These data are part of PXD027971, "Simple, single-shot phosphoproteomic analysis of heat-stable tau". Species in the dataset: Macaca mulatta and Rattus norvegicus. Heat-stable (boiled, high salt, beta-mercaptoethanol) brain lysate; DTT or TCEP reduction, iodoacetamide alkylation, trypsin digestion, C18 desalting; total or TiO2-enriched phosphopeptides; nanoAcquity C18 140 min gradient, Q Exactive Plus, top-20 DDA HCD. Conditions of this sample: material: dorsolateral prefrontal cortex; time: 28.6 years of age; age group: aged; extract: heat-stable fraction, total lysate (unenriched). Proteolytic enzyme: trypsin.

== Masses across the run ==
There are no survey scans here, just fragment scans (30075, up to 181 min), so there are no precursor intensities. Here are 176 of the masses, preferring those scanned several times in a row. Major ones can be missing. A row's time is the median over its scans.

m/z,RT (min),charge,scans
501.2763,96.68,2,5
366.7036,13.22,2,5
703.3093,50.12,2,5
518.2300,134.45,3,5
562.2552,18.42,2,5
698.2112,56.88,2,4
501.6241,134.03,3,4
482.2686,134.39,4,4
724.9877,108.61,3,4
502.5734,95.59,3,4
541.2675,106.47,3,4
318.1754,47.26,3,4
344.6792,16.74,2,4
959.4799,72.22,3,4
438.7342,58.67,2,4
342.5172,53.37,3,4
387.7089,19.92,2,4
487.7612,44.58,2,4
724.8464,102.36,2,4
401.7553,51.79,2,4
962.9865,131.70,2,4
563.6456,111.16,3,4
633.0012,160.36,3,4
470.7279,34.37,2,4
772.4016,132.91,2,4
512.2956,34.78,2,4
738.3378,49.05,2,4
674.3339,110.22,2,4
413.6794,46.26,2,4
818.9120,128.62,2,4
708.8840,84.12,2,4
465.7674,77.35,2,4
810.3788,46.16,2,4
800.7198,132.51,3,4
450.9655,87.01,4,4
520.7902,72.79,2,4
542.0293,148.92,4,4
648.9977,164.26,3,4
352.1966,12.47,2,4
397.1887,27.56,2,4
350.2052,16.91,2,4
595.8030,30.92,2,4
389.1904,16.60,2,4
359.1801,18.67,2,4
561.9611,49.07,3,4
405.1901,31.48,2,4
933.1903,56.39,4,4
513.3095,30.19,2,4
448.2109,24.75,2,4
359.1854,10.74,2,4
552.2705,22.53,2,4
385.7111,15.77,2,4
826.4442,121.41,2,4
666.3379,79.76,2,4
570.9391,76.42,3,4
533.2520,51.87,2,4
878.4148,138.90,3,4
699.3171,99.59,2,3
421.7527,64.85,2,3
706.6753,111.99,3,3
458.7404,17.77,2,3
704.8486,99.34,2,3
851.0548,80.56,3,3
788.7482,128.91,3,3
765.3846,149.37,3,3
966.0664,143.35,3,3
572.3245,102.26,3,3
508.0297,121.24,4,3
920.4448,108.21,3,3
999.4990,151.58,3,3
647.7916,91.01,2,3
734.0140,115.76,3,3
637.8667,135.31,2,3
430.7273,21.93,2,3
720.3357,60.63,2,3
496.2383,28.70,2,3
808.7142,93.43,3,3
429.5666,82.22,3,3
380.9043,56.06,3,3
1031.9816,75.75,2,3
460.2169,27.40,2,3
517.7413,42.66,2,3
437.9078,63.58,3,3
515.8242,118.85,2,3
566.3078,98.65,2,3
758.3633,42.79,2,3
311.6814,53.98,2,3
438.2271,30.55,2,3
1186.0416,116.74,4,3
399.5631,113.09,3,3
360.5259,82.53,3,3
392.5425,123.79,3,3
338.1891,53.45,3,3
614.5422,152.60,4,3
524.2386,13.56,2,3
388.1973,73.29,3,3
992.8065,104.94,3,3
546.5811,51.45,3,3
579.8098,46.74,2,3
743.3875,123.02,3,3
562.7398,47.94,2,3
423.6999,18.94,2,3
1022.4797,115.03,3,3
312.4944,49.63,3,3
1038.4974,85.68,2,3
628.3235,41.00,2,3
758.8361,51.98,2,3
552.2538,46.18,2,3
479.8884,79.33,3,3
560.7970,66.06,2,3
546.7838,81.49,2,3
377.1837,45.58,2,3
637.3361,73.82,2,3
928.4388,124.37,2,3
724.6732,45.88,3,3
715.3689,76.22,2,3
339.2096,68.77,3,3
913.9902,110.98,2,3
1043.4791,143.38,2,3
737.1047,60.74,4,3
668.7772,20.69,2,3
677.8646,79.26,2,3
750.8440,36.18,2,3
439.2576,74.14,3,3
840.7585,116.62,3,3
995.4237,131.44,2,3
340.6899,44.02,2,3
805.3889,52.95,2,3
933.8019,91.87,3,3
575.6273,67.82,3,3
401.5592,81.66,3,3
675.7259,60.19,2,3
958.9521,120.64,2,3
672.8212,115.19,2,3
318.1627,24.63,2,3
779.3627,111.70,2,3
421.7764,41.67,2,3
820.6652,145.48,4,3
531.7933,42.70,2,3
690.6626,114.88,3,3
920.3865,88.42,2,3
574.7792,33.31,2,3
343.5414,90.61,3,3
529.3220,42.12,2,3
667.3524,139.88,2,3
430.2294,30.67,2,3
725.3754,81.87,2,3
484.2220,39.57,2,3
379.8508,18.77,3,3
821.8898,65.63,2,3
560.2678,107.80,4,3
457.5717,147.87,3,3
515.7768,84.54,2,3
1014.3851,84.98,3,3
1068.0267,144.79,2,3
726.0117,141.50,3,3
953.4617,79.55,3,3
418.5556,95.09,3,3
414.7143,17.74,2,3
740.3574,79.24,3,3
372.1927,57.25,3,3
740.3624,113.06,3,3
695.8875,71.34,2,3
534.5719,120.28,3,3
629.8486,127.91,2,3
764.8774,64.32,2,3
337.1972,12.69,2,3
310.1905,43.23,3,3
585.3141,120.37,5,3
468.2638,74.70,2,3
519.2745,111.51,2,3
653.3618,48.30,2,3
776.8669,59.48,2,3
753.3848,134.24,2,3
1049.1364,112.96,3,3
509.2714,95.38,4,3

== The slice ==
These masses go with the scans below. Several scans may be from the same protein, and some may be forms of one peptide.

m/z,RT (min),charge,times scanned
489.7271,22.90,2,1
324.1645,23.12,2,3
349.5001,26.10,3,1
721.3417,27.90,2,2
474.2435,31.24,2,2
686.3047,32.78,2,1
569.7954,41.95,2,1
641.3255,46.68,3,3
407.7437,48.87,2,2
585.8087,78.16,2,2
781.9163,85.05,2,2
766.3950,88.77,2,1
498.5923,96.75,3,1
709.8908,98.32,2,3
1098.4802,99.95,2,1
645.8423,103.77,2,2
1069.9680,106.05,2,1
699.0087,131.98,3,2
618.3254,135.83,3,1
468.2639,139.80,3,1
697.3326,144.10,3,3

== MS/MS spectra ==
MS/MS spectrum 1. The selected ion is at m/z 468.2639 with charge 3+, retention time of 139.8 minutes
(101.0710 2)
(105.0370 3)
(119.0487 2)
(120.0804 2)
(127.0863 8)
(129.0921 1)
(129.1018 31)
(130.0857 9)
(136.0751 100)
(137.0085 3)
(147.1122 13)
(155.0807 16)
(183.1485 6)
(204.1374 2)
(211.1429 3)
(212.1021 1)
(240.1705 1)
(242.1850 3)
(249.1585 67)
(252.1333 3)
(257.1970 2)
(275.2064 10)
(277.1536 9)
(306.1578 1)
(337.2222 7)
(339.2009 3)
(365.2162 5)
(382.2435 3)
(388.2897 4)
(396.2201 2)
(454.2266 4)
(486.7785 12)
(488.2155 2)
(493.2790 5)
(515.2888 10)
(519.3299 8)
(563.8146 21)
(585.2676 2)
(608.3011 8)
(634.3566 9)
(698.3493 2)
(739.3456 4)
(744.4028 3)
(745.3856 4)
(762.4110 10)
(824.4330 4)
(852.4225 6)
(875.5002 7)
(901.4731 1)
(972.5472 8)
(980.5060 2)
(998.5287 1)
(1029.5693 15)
Possible identities:
* YLPGPLQDMLKK: 0.99
Fragment annotation: 147.1122 -> y1+ +K, 275.2064 -> y2+ +K, 388.2897 -> y3+ +L, 519.3299 -> y4+ +M, 634.3566 -> y5+ +D, 762.4110 -> y6+ +Q, 875.5002 -> y7+ +L, 972.5472 -> y8+ +P, 486.7785 -> y8++, 1029.5693 -> y9+ +G, 515.2888 -> y9++, 563.8146 -> y10++ +P, 277.1536 -> b2+ +YL, 129.1018 -> y1-H2O+, 130.0857 -> y1-NH3+, 257.1970 -> y2-H2O+, 744.4028 -> y6-H2O+, 745.3856 -> y6-NH3+, 249.1585 -> a2+, 127.0863 -> internal PG-CO, 155.0807 -> internal PG, 183.1485 -> internal LP-CO, 211.1429 -> internal LP, 242.1850 -> internal LK, 252.1333 -> internal PGP, 339.2009 -> internal PLQ, 365.2162 -> internal LPGP, 396.2201 -> internal GPLQ, 454.2266 -> internal PLQD, 488.2155 -> internal LQDM, 585.2676 -> internal PLQDM, 608.3011 -> internal PGPLQD, 698.3493 -> internal PLQDML, 101.0710 -> imm Q, 136.0751 -> imm Y

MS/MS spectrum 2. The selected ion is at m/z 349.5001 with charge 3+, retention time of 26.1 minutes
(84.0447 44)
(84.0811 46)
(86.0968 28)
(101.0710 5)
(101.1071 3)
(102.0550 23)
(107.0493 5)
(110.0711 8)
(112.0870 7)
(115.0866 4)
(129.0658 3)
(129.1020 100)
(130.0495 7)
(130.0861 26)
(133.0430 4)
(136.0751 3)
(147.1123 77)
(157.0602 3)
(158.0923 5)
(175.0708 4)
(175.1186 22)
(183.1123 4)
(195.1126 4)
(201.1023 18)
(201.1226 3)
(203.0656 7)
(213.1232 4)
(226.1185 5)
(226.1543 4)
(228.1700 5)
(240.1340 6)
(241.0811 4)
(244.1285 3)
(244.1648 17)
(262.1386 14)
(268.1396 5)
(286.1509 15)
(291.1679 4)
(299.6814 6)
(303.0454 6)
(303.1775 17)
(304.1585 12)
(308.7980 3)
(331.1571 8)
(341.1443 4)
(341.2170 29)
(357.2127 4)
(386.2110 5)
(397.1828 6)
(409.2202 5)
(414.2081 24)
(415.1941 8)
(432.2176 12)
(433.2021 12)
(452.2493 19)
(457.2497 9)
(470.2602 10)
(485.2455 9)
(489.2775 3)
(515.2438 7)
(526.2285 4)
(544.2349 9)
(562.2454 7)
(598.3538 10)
Possible identities:
* REQAEEER: 0.99
Fragment annotation: 175.1186 -> y1+ +R, 304.1585 -> y2+ +E, 433.2021 -> y3+ +E, 562.2454 -> y4+ +E, 286.1509 -> b2+ +RE, 414.2081 -> b3+ +Q, 485.2455 -> b4+ +A, 158.0923 -> y1-NH3+, 415.1941 -> y3-H2O+, 544.2349 -> y4-H2O+, 268.1396 -> b2-H2O+, 397.1828 -> b3-NH3+, 386.2110 -> a3+, 457.2497 -> a4+, 84.0447 -> imm E-H2O, 101.0710 -> imm Q, 102.0550 -> imm E, 112.0870 -> imm R-NH3

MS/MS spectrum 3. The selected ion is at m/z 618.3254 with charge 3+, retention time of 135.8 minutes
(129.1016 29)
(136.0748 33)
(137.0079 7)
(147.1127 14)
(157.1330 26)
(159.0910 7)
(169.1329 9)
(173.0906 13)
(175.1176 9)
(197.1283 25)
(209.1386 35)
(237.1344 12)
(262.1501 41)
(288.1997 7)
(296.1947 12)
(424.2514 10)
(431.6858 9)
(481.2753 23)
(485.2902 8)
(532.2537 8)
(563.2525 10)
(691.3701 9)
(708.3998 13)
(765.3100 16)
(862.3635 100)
Possible identities:
* AIPVVQGLNVPSDWDSR: 0.90
Fragment annotation: 175.1176 -> y1+ +R, 262.1501 -> y2+ +S, 563.2525 -> y4+ +WD, 765.3100 -> y6+ +SD, 862.3635 -> y7+ +P, 431.6858 -> y7++, 157.1330 -> a2+, 169.1329 -> internal PV-CO, 197.1283 -> internal PV, 296.1947 -> internal PVV, 424.2514 -> internal PVVQ, 481.2753 -> internal PVVQG, 159.0910 -> imm W

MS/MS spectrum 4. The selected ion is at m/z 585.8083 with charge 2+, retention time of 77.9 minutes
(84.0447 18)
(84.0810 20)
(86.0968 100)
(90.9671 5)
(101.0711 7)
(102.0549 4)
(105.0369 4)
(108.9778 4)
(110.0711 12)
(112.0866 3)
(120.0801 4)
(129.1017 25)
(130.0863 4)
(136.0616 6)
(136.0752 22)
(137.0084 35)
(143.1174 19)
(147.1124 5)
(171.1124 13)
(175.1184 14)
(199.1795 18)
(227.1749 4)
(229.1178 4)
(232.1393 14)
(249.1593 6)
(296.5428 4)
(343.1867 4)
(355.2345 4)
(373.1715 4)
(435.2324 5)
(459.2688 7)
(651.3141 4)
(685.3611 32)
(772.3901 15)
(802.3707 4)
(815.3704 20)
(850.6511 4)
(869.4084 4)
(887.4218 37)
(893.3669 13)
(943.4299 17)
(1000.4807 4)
Possible identities:
* GLIDSPEGAVGR: 0.99
Fragment annotation: 175.1184 -> y1+ +R, 232.1393 -> y2+ +G, 459.2688 -> y5+ +GAV, 685.3611 -> y7+ +PE, 343.1867 -> y7++, 772.3901 -> y8+ +S, 887.4218 -> y9+ +D, 171.1124 -> b2+ +GL, 869.4084 -> y9-H2O+, 143.1174 -> a2+, 199.1795 -> internal LI-CO, 227.1749 -> internal LI, 229.1178 -> internal ID, 84.0447 -> imm E-H2O, 86.0968 -> imm L/I, 102.0549 -> imm E, 112.0866 -> imm R-NH3

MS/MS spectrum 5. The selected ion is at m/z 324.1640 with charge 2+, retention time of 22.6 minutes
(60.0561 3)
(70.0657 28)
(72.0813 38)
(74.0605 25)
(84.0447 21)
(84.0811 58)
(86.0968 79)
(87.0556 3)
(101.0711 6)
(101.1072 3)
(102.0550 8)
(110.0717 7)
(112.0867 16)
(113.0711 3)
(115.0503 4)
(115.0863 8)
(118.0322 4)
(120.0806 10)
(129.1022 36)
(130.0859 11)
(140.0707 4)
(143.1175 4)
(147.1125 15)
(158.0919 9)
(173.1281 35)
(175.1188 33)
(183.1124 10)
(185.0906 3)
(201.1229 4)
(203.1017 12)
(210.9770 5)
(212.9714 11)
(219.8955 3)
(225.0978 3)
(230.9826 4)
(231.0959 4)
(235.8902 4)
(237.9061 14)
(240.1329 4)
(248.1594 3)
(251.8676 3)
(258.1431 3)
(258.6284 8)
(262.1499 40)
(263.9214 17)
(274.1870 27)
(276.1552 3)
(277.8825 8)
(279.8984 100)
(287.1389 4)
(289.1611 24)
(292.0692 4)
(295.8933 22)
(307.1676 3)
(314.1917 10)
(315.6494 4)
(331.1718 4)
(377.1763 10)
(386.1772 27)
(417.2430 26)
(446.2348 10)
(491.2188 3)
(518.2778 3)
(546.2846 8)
Possible identities: none found

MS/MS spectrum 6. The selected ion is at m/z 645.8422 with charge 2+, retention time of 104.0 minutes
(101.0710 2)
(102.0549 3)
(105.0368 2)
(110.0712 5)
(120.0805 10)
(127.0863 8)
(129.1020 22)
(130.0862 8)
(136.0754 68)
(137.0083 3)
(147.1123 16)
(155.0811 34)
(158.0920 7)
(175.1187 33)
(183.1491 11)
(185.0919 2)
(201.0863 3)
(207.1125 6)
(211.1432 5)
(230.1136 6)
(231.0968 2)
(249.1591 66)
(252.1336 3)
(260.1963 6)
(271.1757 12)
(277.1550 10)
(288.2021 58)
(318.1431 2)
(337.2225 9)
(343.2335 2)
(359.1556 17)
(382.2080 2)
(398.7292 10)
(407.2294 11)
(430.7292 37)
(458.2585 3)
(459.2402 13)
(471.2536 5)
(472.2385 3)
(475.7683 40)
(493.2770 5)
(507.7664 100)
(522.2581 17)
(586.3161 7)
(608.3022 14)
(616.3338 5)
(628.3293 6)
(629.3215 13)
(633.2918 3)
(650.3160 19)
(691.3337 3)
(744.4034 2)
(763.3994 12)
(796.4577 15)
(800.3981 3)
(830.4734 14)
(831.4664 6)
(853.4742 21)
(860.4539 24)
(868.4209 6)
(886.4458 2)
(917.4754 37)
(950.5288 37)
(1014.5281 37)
Against scan 1, the neutral mass is about 112.10 Da lighter. Shared peaks include scan 1's b2+ and y1+. Shifted by that mass: scan 1's y4+ to 407.2294 (y3+ here), y5+ to 522.2581 (y4+ here), y6+ to 650.3160 (y5+ here), y7+ to 763.3994 (y6+ here), y8+ to 860.4539 (y7+ here).
Possible identities:
* YLPGPLQDM[Oxidation]LK: 0.99
Fragment annotation: 147.1123 -> y1+ +K, 260.1963 -> y2+ +L, 407.2294 -> y3+ +M[Oxidation], 522.2581 -> y4+ +D, 650.3160 -> y5+ +Q, 763.3994 -> y6+ +L, 382.2080 -> y6++, 860.4539 -> y7+ +P, 430.7292 -> y7++, 917.4754 -> y8+ +G, 459.2402 -> y8++, 1014.5281 -> y9+ +P, 507.7664 -> y9++, 277.1550 -> b2+ +YL, 129.1020 -> y1-H2O+, 130.0862 -> y1-NH3+, 343.2335 -> y3-CH4SO+, 458.2585 -> y4-CH4SO+, 586.3161 -> y5-CH4SO+, 633.2918 -> y5-NH3+, 796.4577 -> y7-CH4SO+, 398.7292 -> y7-CH4SO++, 853.4742 -> y8-CH4SO+, 950.5288 -> y9-CH4SO+, 475.7683 -> y9-CH4SO++, 249.1591 -> a2+, 127.0863 -> internal PG-CO, 155.0811 -> internal PG, 183.1491 -> internal LP-CO, 211.1432 -> internal LP, 252.1336 -> internal PGP, 493.2770 -> internal PGPLQ, 608.3022 -> internal PGPLQD, 101.0710 -> imm Q, 136.0754 -> imm Y

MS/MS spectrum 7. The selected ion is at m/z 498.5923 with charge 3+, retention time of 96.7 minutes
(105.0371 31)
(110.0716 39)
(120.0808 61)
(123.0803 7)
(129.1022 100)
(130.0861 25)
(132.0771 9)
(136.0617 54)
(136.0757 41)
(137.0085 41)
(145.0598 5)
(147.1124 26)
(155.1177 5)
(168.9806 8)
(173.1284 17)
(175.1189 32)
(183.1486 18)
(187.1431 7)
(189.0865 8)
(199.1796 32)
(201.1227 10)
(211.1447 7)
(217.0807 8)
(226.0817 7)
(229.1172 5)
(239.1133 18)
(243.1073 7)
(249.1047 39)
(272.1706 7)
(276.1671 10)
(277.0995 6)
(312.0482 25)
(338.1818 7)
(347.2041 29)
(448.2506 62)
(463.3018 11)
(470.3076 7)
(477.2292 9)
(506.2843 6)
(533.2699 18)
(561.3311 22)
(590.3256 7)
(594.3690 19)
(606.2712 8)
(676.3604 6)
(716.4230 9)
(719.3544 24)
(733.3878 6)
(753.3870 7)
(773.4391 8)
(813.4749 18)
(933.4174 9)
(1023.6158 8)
Possible identities:
* FKAADLDGDLTATR: 0.99
Fragment annotation: 175.1189 -> y1+ +R, 448.2506 -> y4+ +TAT, 561.3311 -> y5+ +L, 676.3604 -> y6+ +D, 733.3878 -> y7+ +G, 276.1671 -> b2+ +FK, 347.2041 -> b3+ +A, 533.2699 -> b5+ +AD, 933.4174 -> b9+, 272.1706 -> y5-H2O++, 120.0808 -> imm F

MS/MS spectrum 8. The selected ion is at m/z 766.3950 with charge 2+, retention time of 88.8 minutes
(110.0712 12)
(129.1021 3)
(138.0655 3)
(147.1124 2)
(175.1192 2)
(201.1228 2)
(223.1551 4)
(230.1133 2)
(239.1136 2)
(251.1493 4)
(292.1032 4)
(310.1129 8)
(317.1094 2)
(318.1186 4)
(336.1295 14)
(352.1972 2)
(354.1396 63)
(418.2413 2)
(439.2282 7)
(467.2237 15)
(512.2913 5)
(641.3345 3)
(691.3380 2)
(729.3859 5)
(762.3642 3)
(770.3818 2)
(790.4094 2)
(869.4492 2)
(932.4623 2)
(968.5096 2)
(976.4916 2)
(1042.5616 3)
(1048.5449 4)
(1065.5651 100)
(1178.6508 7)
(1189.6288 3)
Possible identities: unassigned

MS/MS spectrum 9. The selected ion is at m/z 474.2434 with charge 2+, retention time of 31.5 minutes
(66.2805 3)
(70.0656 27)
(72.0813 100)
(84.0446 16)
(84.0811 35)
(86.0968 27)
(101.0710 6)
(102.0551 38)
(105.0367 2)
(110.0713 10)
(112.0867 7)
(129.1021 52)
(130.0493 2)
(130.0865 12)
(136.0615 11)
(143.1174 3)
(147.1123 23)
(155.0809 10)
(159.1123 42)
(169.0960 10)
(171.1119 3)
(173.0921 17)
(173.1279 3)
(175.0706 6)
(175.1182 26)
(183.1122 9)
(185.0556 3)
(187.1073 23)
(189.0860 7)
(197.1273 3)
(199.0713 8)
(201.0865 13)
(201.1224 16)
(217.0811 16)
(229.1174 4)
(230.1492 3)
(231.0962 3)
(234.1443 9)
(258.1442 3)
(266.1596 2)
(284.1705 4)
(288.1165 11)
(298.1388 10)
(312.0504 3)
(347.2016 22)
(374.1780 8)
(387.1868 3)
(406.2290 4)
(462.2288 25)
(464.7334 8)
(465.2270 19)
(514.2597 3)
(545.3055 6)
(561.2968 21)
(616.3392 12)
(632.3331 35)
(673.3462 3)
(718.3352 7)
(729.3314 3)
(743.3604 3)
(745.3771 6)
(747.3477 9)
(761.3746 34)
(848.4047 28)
Possible identities:
* VSEAVDATR: 0.99
Fragment annotation: 175.1182 -> y1+ +R, 347.2016 -> y3+ +AT, 462.2288 -> y4+ +D, 561.2968 -> y5+ +V, 632.3331 -> y6+ +A, 761.3746 -> y7+ +E, 848.4047 -> y8+ +S, 187.1073 -> b2+ +VS, 387.1868 -> b4+ +EA, 743.3604 -> y7-H2O+, 169.0960 -> b2-H2O+, 298.1388 -> b3-H2O+, 159.1123 -> a2+, 143.1174 -> internal AV-CO, 155.0809 -> internal AT-H2O, 171.1119 -> internal AV, 173.0921 -> internal AT, 189.0860 -> internal SE-CO, 199.0713 -> internal SE-H2O, 201.0865 -> internal EA, 217.0811 -> internal SE, 288.1165 -> internal SEA, 72.0813 -> imm V, 84.0446 -> imm E-H2O, 102.0551 -> imm E, 112.0867 -> imm R-NH3

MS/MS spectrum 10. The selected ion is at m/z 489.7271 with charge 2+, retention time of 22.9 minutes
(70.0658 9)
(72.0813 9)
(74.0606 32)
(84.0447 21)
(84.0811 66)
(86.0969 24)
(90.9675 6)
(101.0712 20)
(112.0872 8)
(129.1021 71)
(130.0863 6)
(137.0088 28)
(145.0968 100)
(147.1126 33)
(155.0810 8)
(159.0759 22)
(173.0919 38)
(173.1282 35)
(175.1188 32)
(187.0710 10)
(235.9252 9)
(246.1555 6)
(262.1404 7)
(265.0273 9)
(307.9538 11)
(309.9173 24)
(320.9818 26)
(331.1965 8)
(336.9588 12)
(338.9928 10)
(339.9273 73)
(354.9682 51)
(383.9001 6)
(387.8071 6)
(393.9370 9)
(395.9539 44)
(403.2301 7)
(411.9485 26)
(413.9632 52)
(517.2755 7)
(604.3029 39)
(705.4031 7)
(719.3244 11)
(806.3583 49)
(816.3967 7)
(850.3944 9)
Possible identities:
* TASDSNLDR: 0.99
Fragment annotation: 175.1188 -> y1+ +R, 403.2301 -> y3+ +LD, 517.2755 -> y4+ +N, 604.3029 -> y5+ +S, 719.3244 -> y6+ +D, 806.3583 -> y7+ +S, 173.0919 -> b2+ +TA, 155.0810 -> b2-H2O+, 74.0606 -> a1+, 145.0968 -> a2+, 86.0969 -> imm L/I, 112.0872 -> imm R-NH3

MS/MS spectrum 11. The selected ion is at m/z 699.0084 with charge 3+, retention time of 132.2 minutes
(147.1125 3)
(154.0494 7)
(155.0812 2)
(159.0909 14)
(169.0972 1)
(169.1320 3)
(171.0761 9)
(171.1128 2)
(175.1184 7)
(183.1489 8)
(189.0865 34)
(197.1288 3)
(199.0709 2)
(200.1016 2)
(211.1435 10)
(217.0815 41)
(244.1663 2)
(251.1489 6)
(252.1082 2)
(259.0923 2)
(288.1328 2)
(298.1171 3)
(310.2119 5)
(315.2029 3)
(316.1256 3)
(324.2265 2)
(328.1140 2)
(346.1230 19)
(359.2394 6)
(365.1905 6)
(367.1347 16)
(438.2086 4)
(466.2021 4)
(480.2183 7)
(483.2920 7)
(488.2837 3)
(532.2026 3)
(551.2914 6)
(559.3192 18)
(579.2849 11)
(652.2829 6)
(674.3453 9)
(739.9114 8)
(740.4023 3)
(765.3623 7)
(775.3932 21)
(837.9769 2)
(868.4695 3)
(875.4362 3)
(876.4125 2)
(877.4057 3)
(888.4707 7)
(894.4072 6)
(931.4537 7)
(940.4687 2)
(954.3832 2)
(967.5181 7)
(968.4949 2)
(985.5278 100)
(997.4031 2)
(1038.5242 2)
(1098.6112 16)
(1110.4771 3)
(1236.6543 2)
Possible identities:
* SEEWVDNHLPLTDAELAR: 0.99
Fragment annotation: 175.1184 -> y1+ +R, 359.2394 -> y3+ +LA, 488.2837 -> y4+ +E, 559.3192 -> y5+ +A, 674.3453 -> y6+ +D, 775.3932 -> y7+ +T, 888.4707 -> y8+ +L, 985.5278 -> y9+ +P, 1098.6112 -> y10+ +L, 217.0815 -> b2+ +SE, 346.1230 -> b3+ +E, 532.2026 -> b4+ +W, 997.4031 -> b8+, 1110.4771 -> b9+ +L, 967.5181 -> y9-H2O+, 968.4949 -> y9-NH3+, 931.4537 -> y16-NH3++, 199.0709 -> b2-H2O+, 328.1140 -> b3-H2O+, 189.0865 -> a2+, 183.1489 -> internal LP-CO, 211.1435 -> internal LP, 251.1489 -> internal HL, 252.1082 -> internal NH, 259.0923 -> internal EE, 288.1328 -> internal EW-CO, 298.1171 -> internal EW-H2O, 316.1256 -> internal EW, 324.2265 -> internal LPL, 365.1905 -> internal NHL, 367.1347 -> internal DNH, 466.2021 -> internal VDNH, 480.2183 -> internal DNHL, 159.0909 -> imm W

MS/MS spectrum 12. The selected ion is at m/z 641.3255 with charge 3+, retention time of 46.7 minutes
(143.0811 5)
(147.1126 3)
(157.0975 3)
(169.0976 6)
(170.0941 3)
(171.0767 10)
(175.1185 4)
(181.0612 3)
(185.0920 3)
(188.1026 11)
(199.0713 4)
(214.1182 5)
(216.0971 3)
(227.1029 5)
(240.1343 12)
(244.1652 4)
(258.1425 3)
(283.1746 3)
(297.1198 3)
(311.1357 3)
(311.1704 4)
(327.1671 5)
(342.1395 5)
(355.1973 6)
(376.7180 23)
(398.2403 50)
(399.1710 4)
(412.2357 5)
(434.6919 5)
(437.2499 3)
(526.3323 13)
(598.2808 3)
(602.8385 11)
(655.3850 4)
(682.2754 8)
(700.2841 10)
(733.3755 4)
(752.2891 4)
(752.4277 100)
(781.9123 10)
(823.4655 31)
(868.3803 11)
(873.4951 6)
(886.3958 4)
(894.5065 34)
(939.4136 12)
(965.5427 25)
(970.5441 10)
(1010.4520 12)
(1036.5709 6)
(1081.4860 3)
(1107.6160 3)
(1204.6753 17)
Possible identities:
* QSSGPSSSPAAAAAPEKPGPK: 0.99
Fragment annotation: 147.1126 -> y1+ +K, 244.1652 -> y2+ +P, 398.2403 -> y4+ +PG, 526.3323 -> y5+ +K, 655.3850 -> y6+ +E, 752.4277 -> y7+ +P, 376.7180 -> y7++, 823.4655 -> y8+ +A, 412.2357 -> y8++, 894.5065 -> y9+ +A, 965.5427 -> y10+ +A, 1036.5709 -> y11+ +A, 1107.6160 -> y12+ +A, 1204.6753 -> y13+ +P, 602.8385 -> y13++, 733.3755 -> y16++ +SSS, 781.9123 -> y17++ +P, 216.0971 -> b2+ +QS, 886.3958 -> b10+, 283.1746 -> y3-H2O+, 199.0713 -> b2-NH3+, 342.1395 -> b4-H2O+, 700.2841 -> b8-H2O+, 868.3803 -> b10-H2O+, 939.4136 -> b11-H2O+, 1010.4520 -> b12-H2O+, 1081.4860 -> b13-H2O+, 188.1026 -> a2+, 143.0811 -> internal AA, 157.0975 -> internal PS-CO, 169.0976 -> internal PA, 185.0920 -> internal PS, 214.1182 -> internal AAA, 227.1029 -> internal PE, 240.1343 -> internal PAA, 258.1425 -> internal EK, 311.1704 -> internal PAAA, 327.1671 -> internal SPAA, 355.1973 -> internal PEK

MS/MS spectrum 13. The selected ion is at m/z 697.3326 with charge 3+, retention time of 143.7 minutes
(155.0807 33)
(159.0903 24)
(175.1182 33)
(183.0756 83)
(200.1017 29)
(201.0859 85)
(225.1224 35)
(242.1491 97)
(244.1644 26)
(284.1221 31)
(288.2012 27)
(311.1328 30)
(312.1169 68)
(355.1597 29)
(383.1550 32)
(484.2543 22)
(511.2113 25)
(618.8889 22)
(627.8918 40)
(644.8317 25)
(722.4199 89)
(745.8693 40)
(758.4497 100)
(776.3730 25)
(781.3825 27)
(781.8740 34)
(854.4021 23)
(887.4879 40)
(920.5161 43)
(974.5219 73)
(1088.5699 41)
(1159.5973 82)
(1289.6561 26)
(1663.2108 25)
Possible identities:
* EAEAQAAMEANSEGSLTRPK: 0.99
Fragment annotation: 244.1644 -> y2+ +PK, 758.4497 -> y7+, 887.4879 -> y8+ +E, 974.5219 -> y9+ +S, 1088.5699 -> y10+ +N, 1159.5973 -> y11+ +A, 644.8317 -> y12++ +E, 745.8693 -> y14++ +AM, 781.3825 -> y15++ +A, 201.0859 -> b2+ +EA, 183.0756 -> b2-H2O+, 312.1169 -> b3-H2O+, 383.1550 -> b4-H2O+, 511.2113 -> b5-H2O+, 200.1017 -> internal AQ

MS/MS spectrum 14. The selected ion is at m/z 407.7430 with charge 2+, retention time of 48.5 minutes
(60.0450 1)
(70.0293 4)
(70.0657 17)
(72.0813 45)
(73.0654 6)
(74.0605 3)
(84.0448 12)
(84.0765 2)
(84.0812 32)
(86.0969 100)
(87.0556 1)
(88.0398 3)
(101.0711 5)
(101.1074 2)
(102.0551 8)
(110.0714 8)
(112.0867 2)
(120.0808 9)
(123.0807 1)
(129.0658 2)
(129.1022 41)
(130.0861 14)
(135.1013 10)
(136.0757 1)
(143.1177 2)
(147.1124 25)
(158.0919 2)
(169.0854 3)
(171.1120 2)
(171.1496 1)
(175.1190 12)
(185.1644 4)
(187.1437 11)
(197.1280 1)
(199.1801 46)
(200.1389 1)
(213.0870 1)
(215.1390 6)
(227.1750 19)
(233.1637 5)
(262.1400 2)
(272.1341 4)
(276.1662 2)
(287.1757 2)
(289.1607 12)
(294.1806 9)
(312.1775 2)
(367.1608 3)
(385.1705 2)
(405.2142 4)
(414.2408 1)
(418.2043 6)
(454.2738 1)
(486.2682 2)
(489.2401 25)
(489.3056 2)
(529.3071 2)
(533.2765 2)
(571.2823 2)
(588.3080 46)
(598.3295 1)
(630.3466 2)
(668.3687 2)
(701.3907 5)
Possible identities:
* LLVAENR: 0.99
Fragment annotation: 175.1190 -> y1+ +R, 289.1607 -> y2+ +N, 418.2043 -> y3+ +E, 489.2401 -> y4+ +A, 588.3080 -> y5+ +V, 701.3907 -> y6+ +L, 227.1750 -> b2+ +LL, 158.0919 -> y1-NH3+, 272.1341 -> y2-NH3+, 571.2823 -> y5-NH3+, 199.1801 -> a2+, 143.1177 -> internal VA-CO, 171.1120 -> internal VA, 72.0813 -> imm V, 84.0448 -> imm E-H2O, 86.0969 -> imm L/I, 87.0556 -> imm N, 102.0551 -> imm E, 112.0867 -> imm R-NH3

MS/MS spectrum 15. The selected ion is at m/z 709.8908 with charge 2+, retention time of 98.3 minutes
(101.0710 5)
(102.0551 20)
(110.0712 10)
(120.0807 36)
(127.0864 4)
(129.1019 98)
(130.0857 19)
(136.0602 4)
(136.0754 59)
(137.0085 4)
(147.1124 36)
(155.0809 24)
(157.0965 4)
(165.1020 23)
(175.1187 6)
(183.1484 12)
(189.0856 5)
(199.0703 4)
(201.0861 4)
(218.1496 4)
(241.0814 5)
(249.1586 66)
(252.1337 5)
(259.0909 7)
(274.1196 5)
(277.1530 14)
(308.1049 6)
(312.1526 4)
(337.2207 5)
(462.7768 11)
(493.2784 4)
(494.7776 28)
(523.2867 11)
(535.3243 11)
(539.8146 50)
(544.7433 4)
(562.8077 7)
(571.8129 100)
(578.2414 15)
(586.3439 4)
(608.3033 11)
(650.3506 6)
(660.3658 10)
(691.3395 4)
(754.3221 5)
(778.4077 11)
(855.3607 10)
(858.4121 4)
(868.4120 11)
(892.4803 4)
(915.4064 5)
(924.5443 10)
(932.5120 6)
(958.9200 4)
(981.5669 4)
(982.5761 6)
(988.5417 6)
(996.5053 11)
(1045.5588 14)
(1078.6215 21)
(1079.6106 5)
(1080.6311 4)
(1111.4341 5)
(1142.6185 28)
Relative to scan 1, the neutral mass is about 16.00 Da heavier. The peaks in common include scan 1's b2+ and y1+. Moved by the same mass, divided by the ion's charge: scan 1's y4+ to 535.3243, y5+ to 650.3506, y6+ to 778.4077, y8+ to 988.5417, y8++ to 494.7776.
Possible identities:
* YLPGPLQDM[Oxidation]LKK: 0.99
Fragment annotation: 147.1124 -> y1+ +K, 535.3243 -> y4+ +M[Oxidation]LK, 650.3506 -> y5+ +D, 778.4077 -> y6+ +Q, 988.5417 -> y8+ +PL, 494.7776 -> y8++, 1045.5588 -> y9+ +G, 523.2867 -> y9++, 1142.6185 -> y10+ +P, 571.8129 -> y10++, 277.1530 -> b2+ +YL, 129.1019 -> y1-H2O+, 130.0857 -> y1-NH3+, 924.5443 -> y8-CH4SO+, 462.7768 -> y8-CH4SO++, 981.5669 -> y9-CH4SO+, 1078.6215 -> y10-CH4SO+, 539.8146 -> y10-CH4SO++, 562.8077 -> y10-H2O++, 249.1586 -> a2+, 127.0864 -> internal PG-CO, 155.0809 -> internal PG, 252.1337 -> internal PGP, 608.3033 -> internal PGPLQD, 101.0710 -> imm Q, 136.0754 -> imm Y

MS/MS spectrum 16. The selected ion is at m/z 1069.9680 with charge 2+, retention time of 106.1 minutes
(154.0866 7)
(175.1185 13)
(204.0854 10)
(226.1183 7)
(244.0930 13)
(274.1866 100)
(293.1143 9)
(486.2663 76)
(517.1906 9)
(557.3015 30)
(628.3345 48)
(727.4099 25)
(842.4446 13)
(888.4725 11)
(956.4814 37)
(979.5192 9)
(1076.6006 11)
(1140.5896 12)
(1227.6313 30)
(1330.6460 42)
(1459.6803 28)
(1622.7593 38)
Possible identities:
* DQSGEYECSALNDVAAPDVR: 0.99
Fragment annotation: 175.1185 -> y1+ +R, 274.1866 -> y2+ +V, 486.2663 -> y4+ +PD, 557.3015 -> y5+ +A, 628.3345 -> y6+ +A, 727.4099 -> y7+ +V, 842.4446 -> y8+ +D, 956.4814 -> y9+ +N, 1140.5896 -> y11+ +AL, 1227.6313 -> y12+ +S, 1330.6460 -> y13+ +C, 1459.6803 -> y14+ +E, 1622.7593 -> y15+ +Y, 244.0930 -> b2+ +DQ, 517.1906 -> b5+ +SGE, 293.1143 -> internal EY

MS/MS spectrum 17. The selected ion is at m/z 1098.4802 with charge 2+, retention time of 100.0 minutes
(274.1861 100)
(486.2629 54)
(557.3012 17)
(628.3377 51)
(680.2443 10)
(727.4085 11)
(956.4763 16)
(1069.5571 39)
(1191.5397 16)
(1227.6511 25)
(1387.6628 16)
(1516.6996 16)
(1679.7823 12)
Relative to scan 16, the neutral mass is about 57.02 Da heavier. The peaks in common include scan 16's y2+, y4+, y5+, y6+, y7+ and y9+. Moved by the same mass: scan 16's y13+ to 1387.6628, y14+ to 1516.6996, y15+ to 1679.7823.
Possible identities:
* DQSGEYEC[Carbamidomethyl]SALNDVAAPDVR: 0.99
Fragment annotation: 274.1861 -> y2+ +VR, 486.2629 -> y4+ +PD, 557.3012 -> y5+ +A, 628.3377 -> y6+ +A, 727.4085 -> y7+ +V, 956.4763 -> y9+ +ND, 1069.5571 -> y10+ +L, 1387.6628 -> y13+ +C[Carbamidomethyl]SA, 1516.6996 -> y14+ +E, 1679.7823 -> y15+ +Y, 680.2443 -> b6+

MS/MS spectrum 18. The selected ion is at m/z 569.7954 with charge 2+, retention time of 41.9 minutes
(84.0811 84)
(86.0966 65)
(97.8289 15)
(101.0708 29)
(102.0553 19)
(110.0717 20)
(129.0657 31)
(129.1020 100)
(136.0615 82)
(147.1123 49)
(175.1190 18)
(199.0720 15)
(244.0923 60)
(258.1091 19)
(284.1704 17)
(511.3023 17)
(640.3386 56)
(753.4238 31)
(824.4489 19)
Possible identities:
* GADAAIEVQHK: 0.99
Fragment annotation: 147.1123 -> y1+ +K, 284.1704 -> y2+ +H, 511.3023 -> y4+ +VQ, 640.3386 -> y5+ +E, 753.4238 -> y6+ +I, 129.0657 -> b2+ +GA, 244.0923 -> b3+ +D, 129.1020 -> y1-H2O+, 101.0708 -> a2+, 258.1091 -> internal ADA, 84.0811 -> imm K-NH3, 86.0966 -> imm L/I, 102.0553 -> imm E, 110.0717 -> imm H

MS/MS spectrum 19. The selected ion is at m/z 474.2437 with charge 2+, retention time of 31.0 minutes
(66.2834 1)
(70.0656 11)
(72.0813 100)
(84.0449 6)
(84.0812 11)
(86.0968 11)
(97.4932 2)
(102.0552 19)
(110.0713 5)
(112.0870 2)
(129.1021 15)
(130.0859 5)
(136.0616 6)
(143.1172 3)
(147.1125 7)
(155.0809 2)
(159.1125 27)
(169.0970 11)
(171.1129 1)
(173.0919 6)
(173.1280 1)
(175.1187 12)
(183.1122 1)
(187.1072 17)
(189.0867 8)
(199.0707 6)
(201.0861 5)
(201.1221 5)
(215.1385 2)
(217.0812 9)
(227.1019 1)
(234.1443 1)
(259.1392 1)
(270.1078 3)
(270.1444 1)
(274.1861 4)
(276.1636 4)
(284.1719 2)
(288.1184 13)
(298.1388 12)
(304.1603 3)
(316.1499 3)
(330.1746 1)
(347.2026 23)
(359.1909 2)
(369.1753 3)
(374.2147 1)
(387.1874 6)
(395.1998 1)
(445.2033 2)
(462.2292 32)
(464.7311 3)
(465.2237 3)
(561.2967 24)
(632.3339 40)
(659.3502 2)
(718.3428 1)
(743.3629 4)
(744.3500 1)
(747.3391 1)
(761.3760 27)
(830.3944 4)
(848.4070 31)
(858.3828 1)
The same precursor as scan 9. Shared peaks include scan 9's b4+, y1+, y3+, y4+, y5+, y6+, y7+ and y8+.
Possible identities:
* VSEAVDATR: 0.99
Fragment annotation: 175.1187 -> y1+ +R, 276.1636 -> y2+ +T, 347.2026 -> y3+ +A, 462.2292 -> y4+ +D, 561.2967 -> y5+ +V, 632.3339 -> y6+ +A, 761.3760 -> y7+ +E, 848.4070 -> y8+ +S, 187.1072 -> b2+ +VS, 316.1499 -> b3+ +E, 387.1874 -> b4+ +A, 259.1392 -> y2-NH3+, 330.1746 -> y3-NH3+, 445.2033 -> y4-NH3+, 743.3629 -> y7-H2O+, 744.3500 -> y7-NH3+, 830.3944 -> y8-H2O+, 169.0970 -> b2-H2O+, 298.1388 -> b3-H2O+, 369.1753 -> b4-H2O+, 159.1125 -> a2+, 359.1909 -> a4+, 143.1172 -> internal AV-CO, 155.0809 -> internal AT-H2O, 171.1129 -> internal AV, 173.0919 -> internal AT, 189.0867 -> internal SE-CO, 199.0707 -> internal SE-H2O, 201.0861 -> internal EA, 217.0812 -> internal SE, 270.1078 -> internal SEA-H2O, 288.1184 -> internal SEA, 72.0813 -> imm V, 84.0449 -> imm E-H2O, 102.0552 -> imm E, 112.0870 -> imm R-NH3

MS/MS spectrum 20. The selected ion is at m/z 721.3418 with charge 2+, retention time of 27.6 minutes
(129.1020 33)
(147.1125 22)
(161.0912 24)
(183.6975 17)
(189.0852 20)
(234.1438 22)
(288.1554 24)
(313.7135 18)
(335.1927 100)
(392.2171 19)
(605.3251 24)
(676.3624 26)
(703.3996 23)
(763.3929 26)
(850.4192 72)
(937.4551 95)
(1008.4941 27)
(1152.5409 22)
Possible identities:
* TSTGSASSSAAAATGSK: 0.99
Fragment annotation: 147.1125 -> y1+ +K, 234.1438 -> y2+ +S, 392.2171 -> y4+ +TG, 605.3251 -> y7+ +AAA, 676.3624 -> y8+ +A, 763.3929 -> y9+ +S, 850.4192 -> y10+ +S, 937.4551 -> y11+ +S, 1008.4941 -> y12+ +A, 1152.5409 -> y14+ +GS, 189.0852 -> b2+ +TS, 129.1020 -> y1-H2O+, 161.0912 -> a2+

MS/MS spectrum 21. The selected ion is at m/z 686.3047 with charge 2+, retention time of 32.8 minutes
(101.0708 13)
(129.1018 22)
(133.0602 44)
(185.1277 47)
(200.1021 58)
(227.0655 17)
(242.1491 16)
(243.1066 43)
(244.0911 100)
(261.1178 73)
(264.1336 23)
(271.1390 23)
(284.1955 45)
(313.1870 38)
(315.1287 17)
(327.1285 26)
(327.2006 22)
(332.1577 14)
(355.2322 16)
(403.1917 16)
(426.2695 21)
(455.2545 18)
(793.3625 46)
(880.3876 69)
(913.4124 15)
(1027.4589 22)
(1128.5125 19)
Possible identities:
* DQTFSGGTSQDTK: 0.90
Fragment annotation: 793.3625 -> y8+, 880.3876 -> y9+ +S, 1027.4589 -> y10+ +F, 1128.5125 -> y11+ +T, 244.0911 -> b2+ +DQ, 129.1018 -> y1-H2O+, 227.0655 -> b2-NH3+, 327.1285 -> b3-H2O+, 101.0708 -> imm Q

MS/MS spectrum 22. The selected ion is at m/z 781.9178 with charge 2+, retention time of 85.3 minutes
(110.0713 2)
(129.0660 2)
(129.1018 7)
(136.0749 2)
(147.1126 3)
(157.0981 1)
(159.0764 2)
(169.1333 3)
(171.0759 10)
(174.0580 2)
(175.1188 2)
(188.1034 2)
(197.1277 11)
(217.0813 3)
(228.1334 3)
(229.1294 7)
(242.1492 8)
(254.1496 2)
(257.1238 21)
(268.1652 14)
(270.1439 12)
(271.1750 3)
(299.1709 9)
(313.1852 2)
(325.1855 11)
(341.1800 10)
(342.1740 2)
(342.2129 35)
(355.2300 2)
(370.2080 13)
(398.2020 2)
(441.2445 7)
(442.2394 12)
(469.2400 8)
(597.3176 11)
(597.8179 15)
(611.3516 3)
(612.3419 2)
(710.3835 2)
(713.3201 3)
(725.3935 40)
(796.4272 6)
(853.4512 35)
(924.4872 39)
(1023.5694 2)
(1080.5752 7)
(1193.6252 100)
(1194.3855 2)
Possible identities: unknown

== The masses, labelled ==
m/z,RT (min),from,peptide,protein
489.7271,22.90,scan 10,TASDSNLDR,CCDC28A
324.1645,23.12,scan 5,unassigned,-
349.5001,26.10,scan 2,REQAEEER,ATP5IF1
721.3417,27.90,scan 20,TSTGSASSSAAAATGSK,CLIP2
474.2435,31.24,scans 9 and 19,VSEAVDATR,PLIN3
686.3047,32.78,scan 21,DQTFSGGTSQDTK,THRAP3
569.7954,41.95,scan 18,GADAAIEVQHK,CEP170
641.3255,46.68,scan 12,QSSGPSSSPAAAAAPEKPGPK,CLIP2
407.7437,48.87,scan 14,LLVAENR,CLIP2 (or a close relative)
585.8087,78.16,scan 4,GLIDSPEGAVGR,DNASE2
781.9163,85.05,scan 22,unassigned,-
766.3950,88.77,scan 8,unassigned,-
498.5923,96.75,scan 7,FKAADLDGDLTATR,RCN1
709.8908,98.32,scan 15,YLPGPLQDM[Oxidation]LKK,CPLX1
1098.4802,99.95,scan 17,DQSGEYEC[Carbamidomethyl]SALNDVAAPDVR,Opcml
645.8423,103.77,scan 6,YLPGPLQDM[Oxidation]LK,CPLX1
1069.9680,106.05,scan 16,DQSGEYECSALNDVAAPDVR,Opcml
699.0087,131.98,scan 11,SEEWVDNHLPLTDAELAR,PLIN3
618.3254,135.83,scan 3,AIPVVQGLNVPSDWDSR,SPP1
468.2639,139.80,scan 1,YLPGPLQDMLKK,CPLX1
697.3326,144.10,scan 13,EAEAQAAMEANSEGSLTRPK,CPLX1

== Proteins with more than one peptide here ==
- Scans 1, 6, 13 and 15: 3 peptides of Complexin-1 (CPLX1, H9FP10). These scans cover residues 79-98 and 123-134 of its 134 residues.
- Scans 9, 11 and 19: 2 peptides of Perilipin (PLIN3, A0A5F7ZAS1). These scans cover residues 187-195 and 236-253 of its 474 residues.
- Scans 12, 14 and 20: 3 peptides of CAP-Gly domain containing linker protein 2 (CLIP2, I2CUS1). These scans cover residues 23-39, 47-67 and 787-793 of its 1046 residues. 1 of the peptides could also come from a close relative.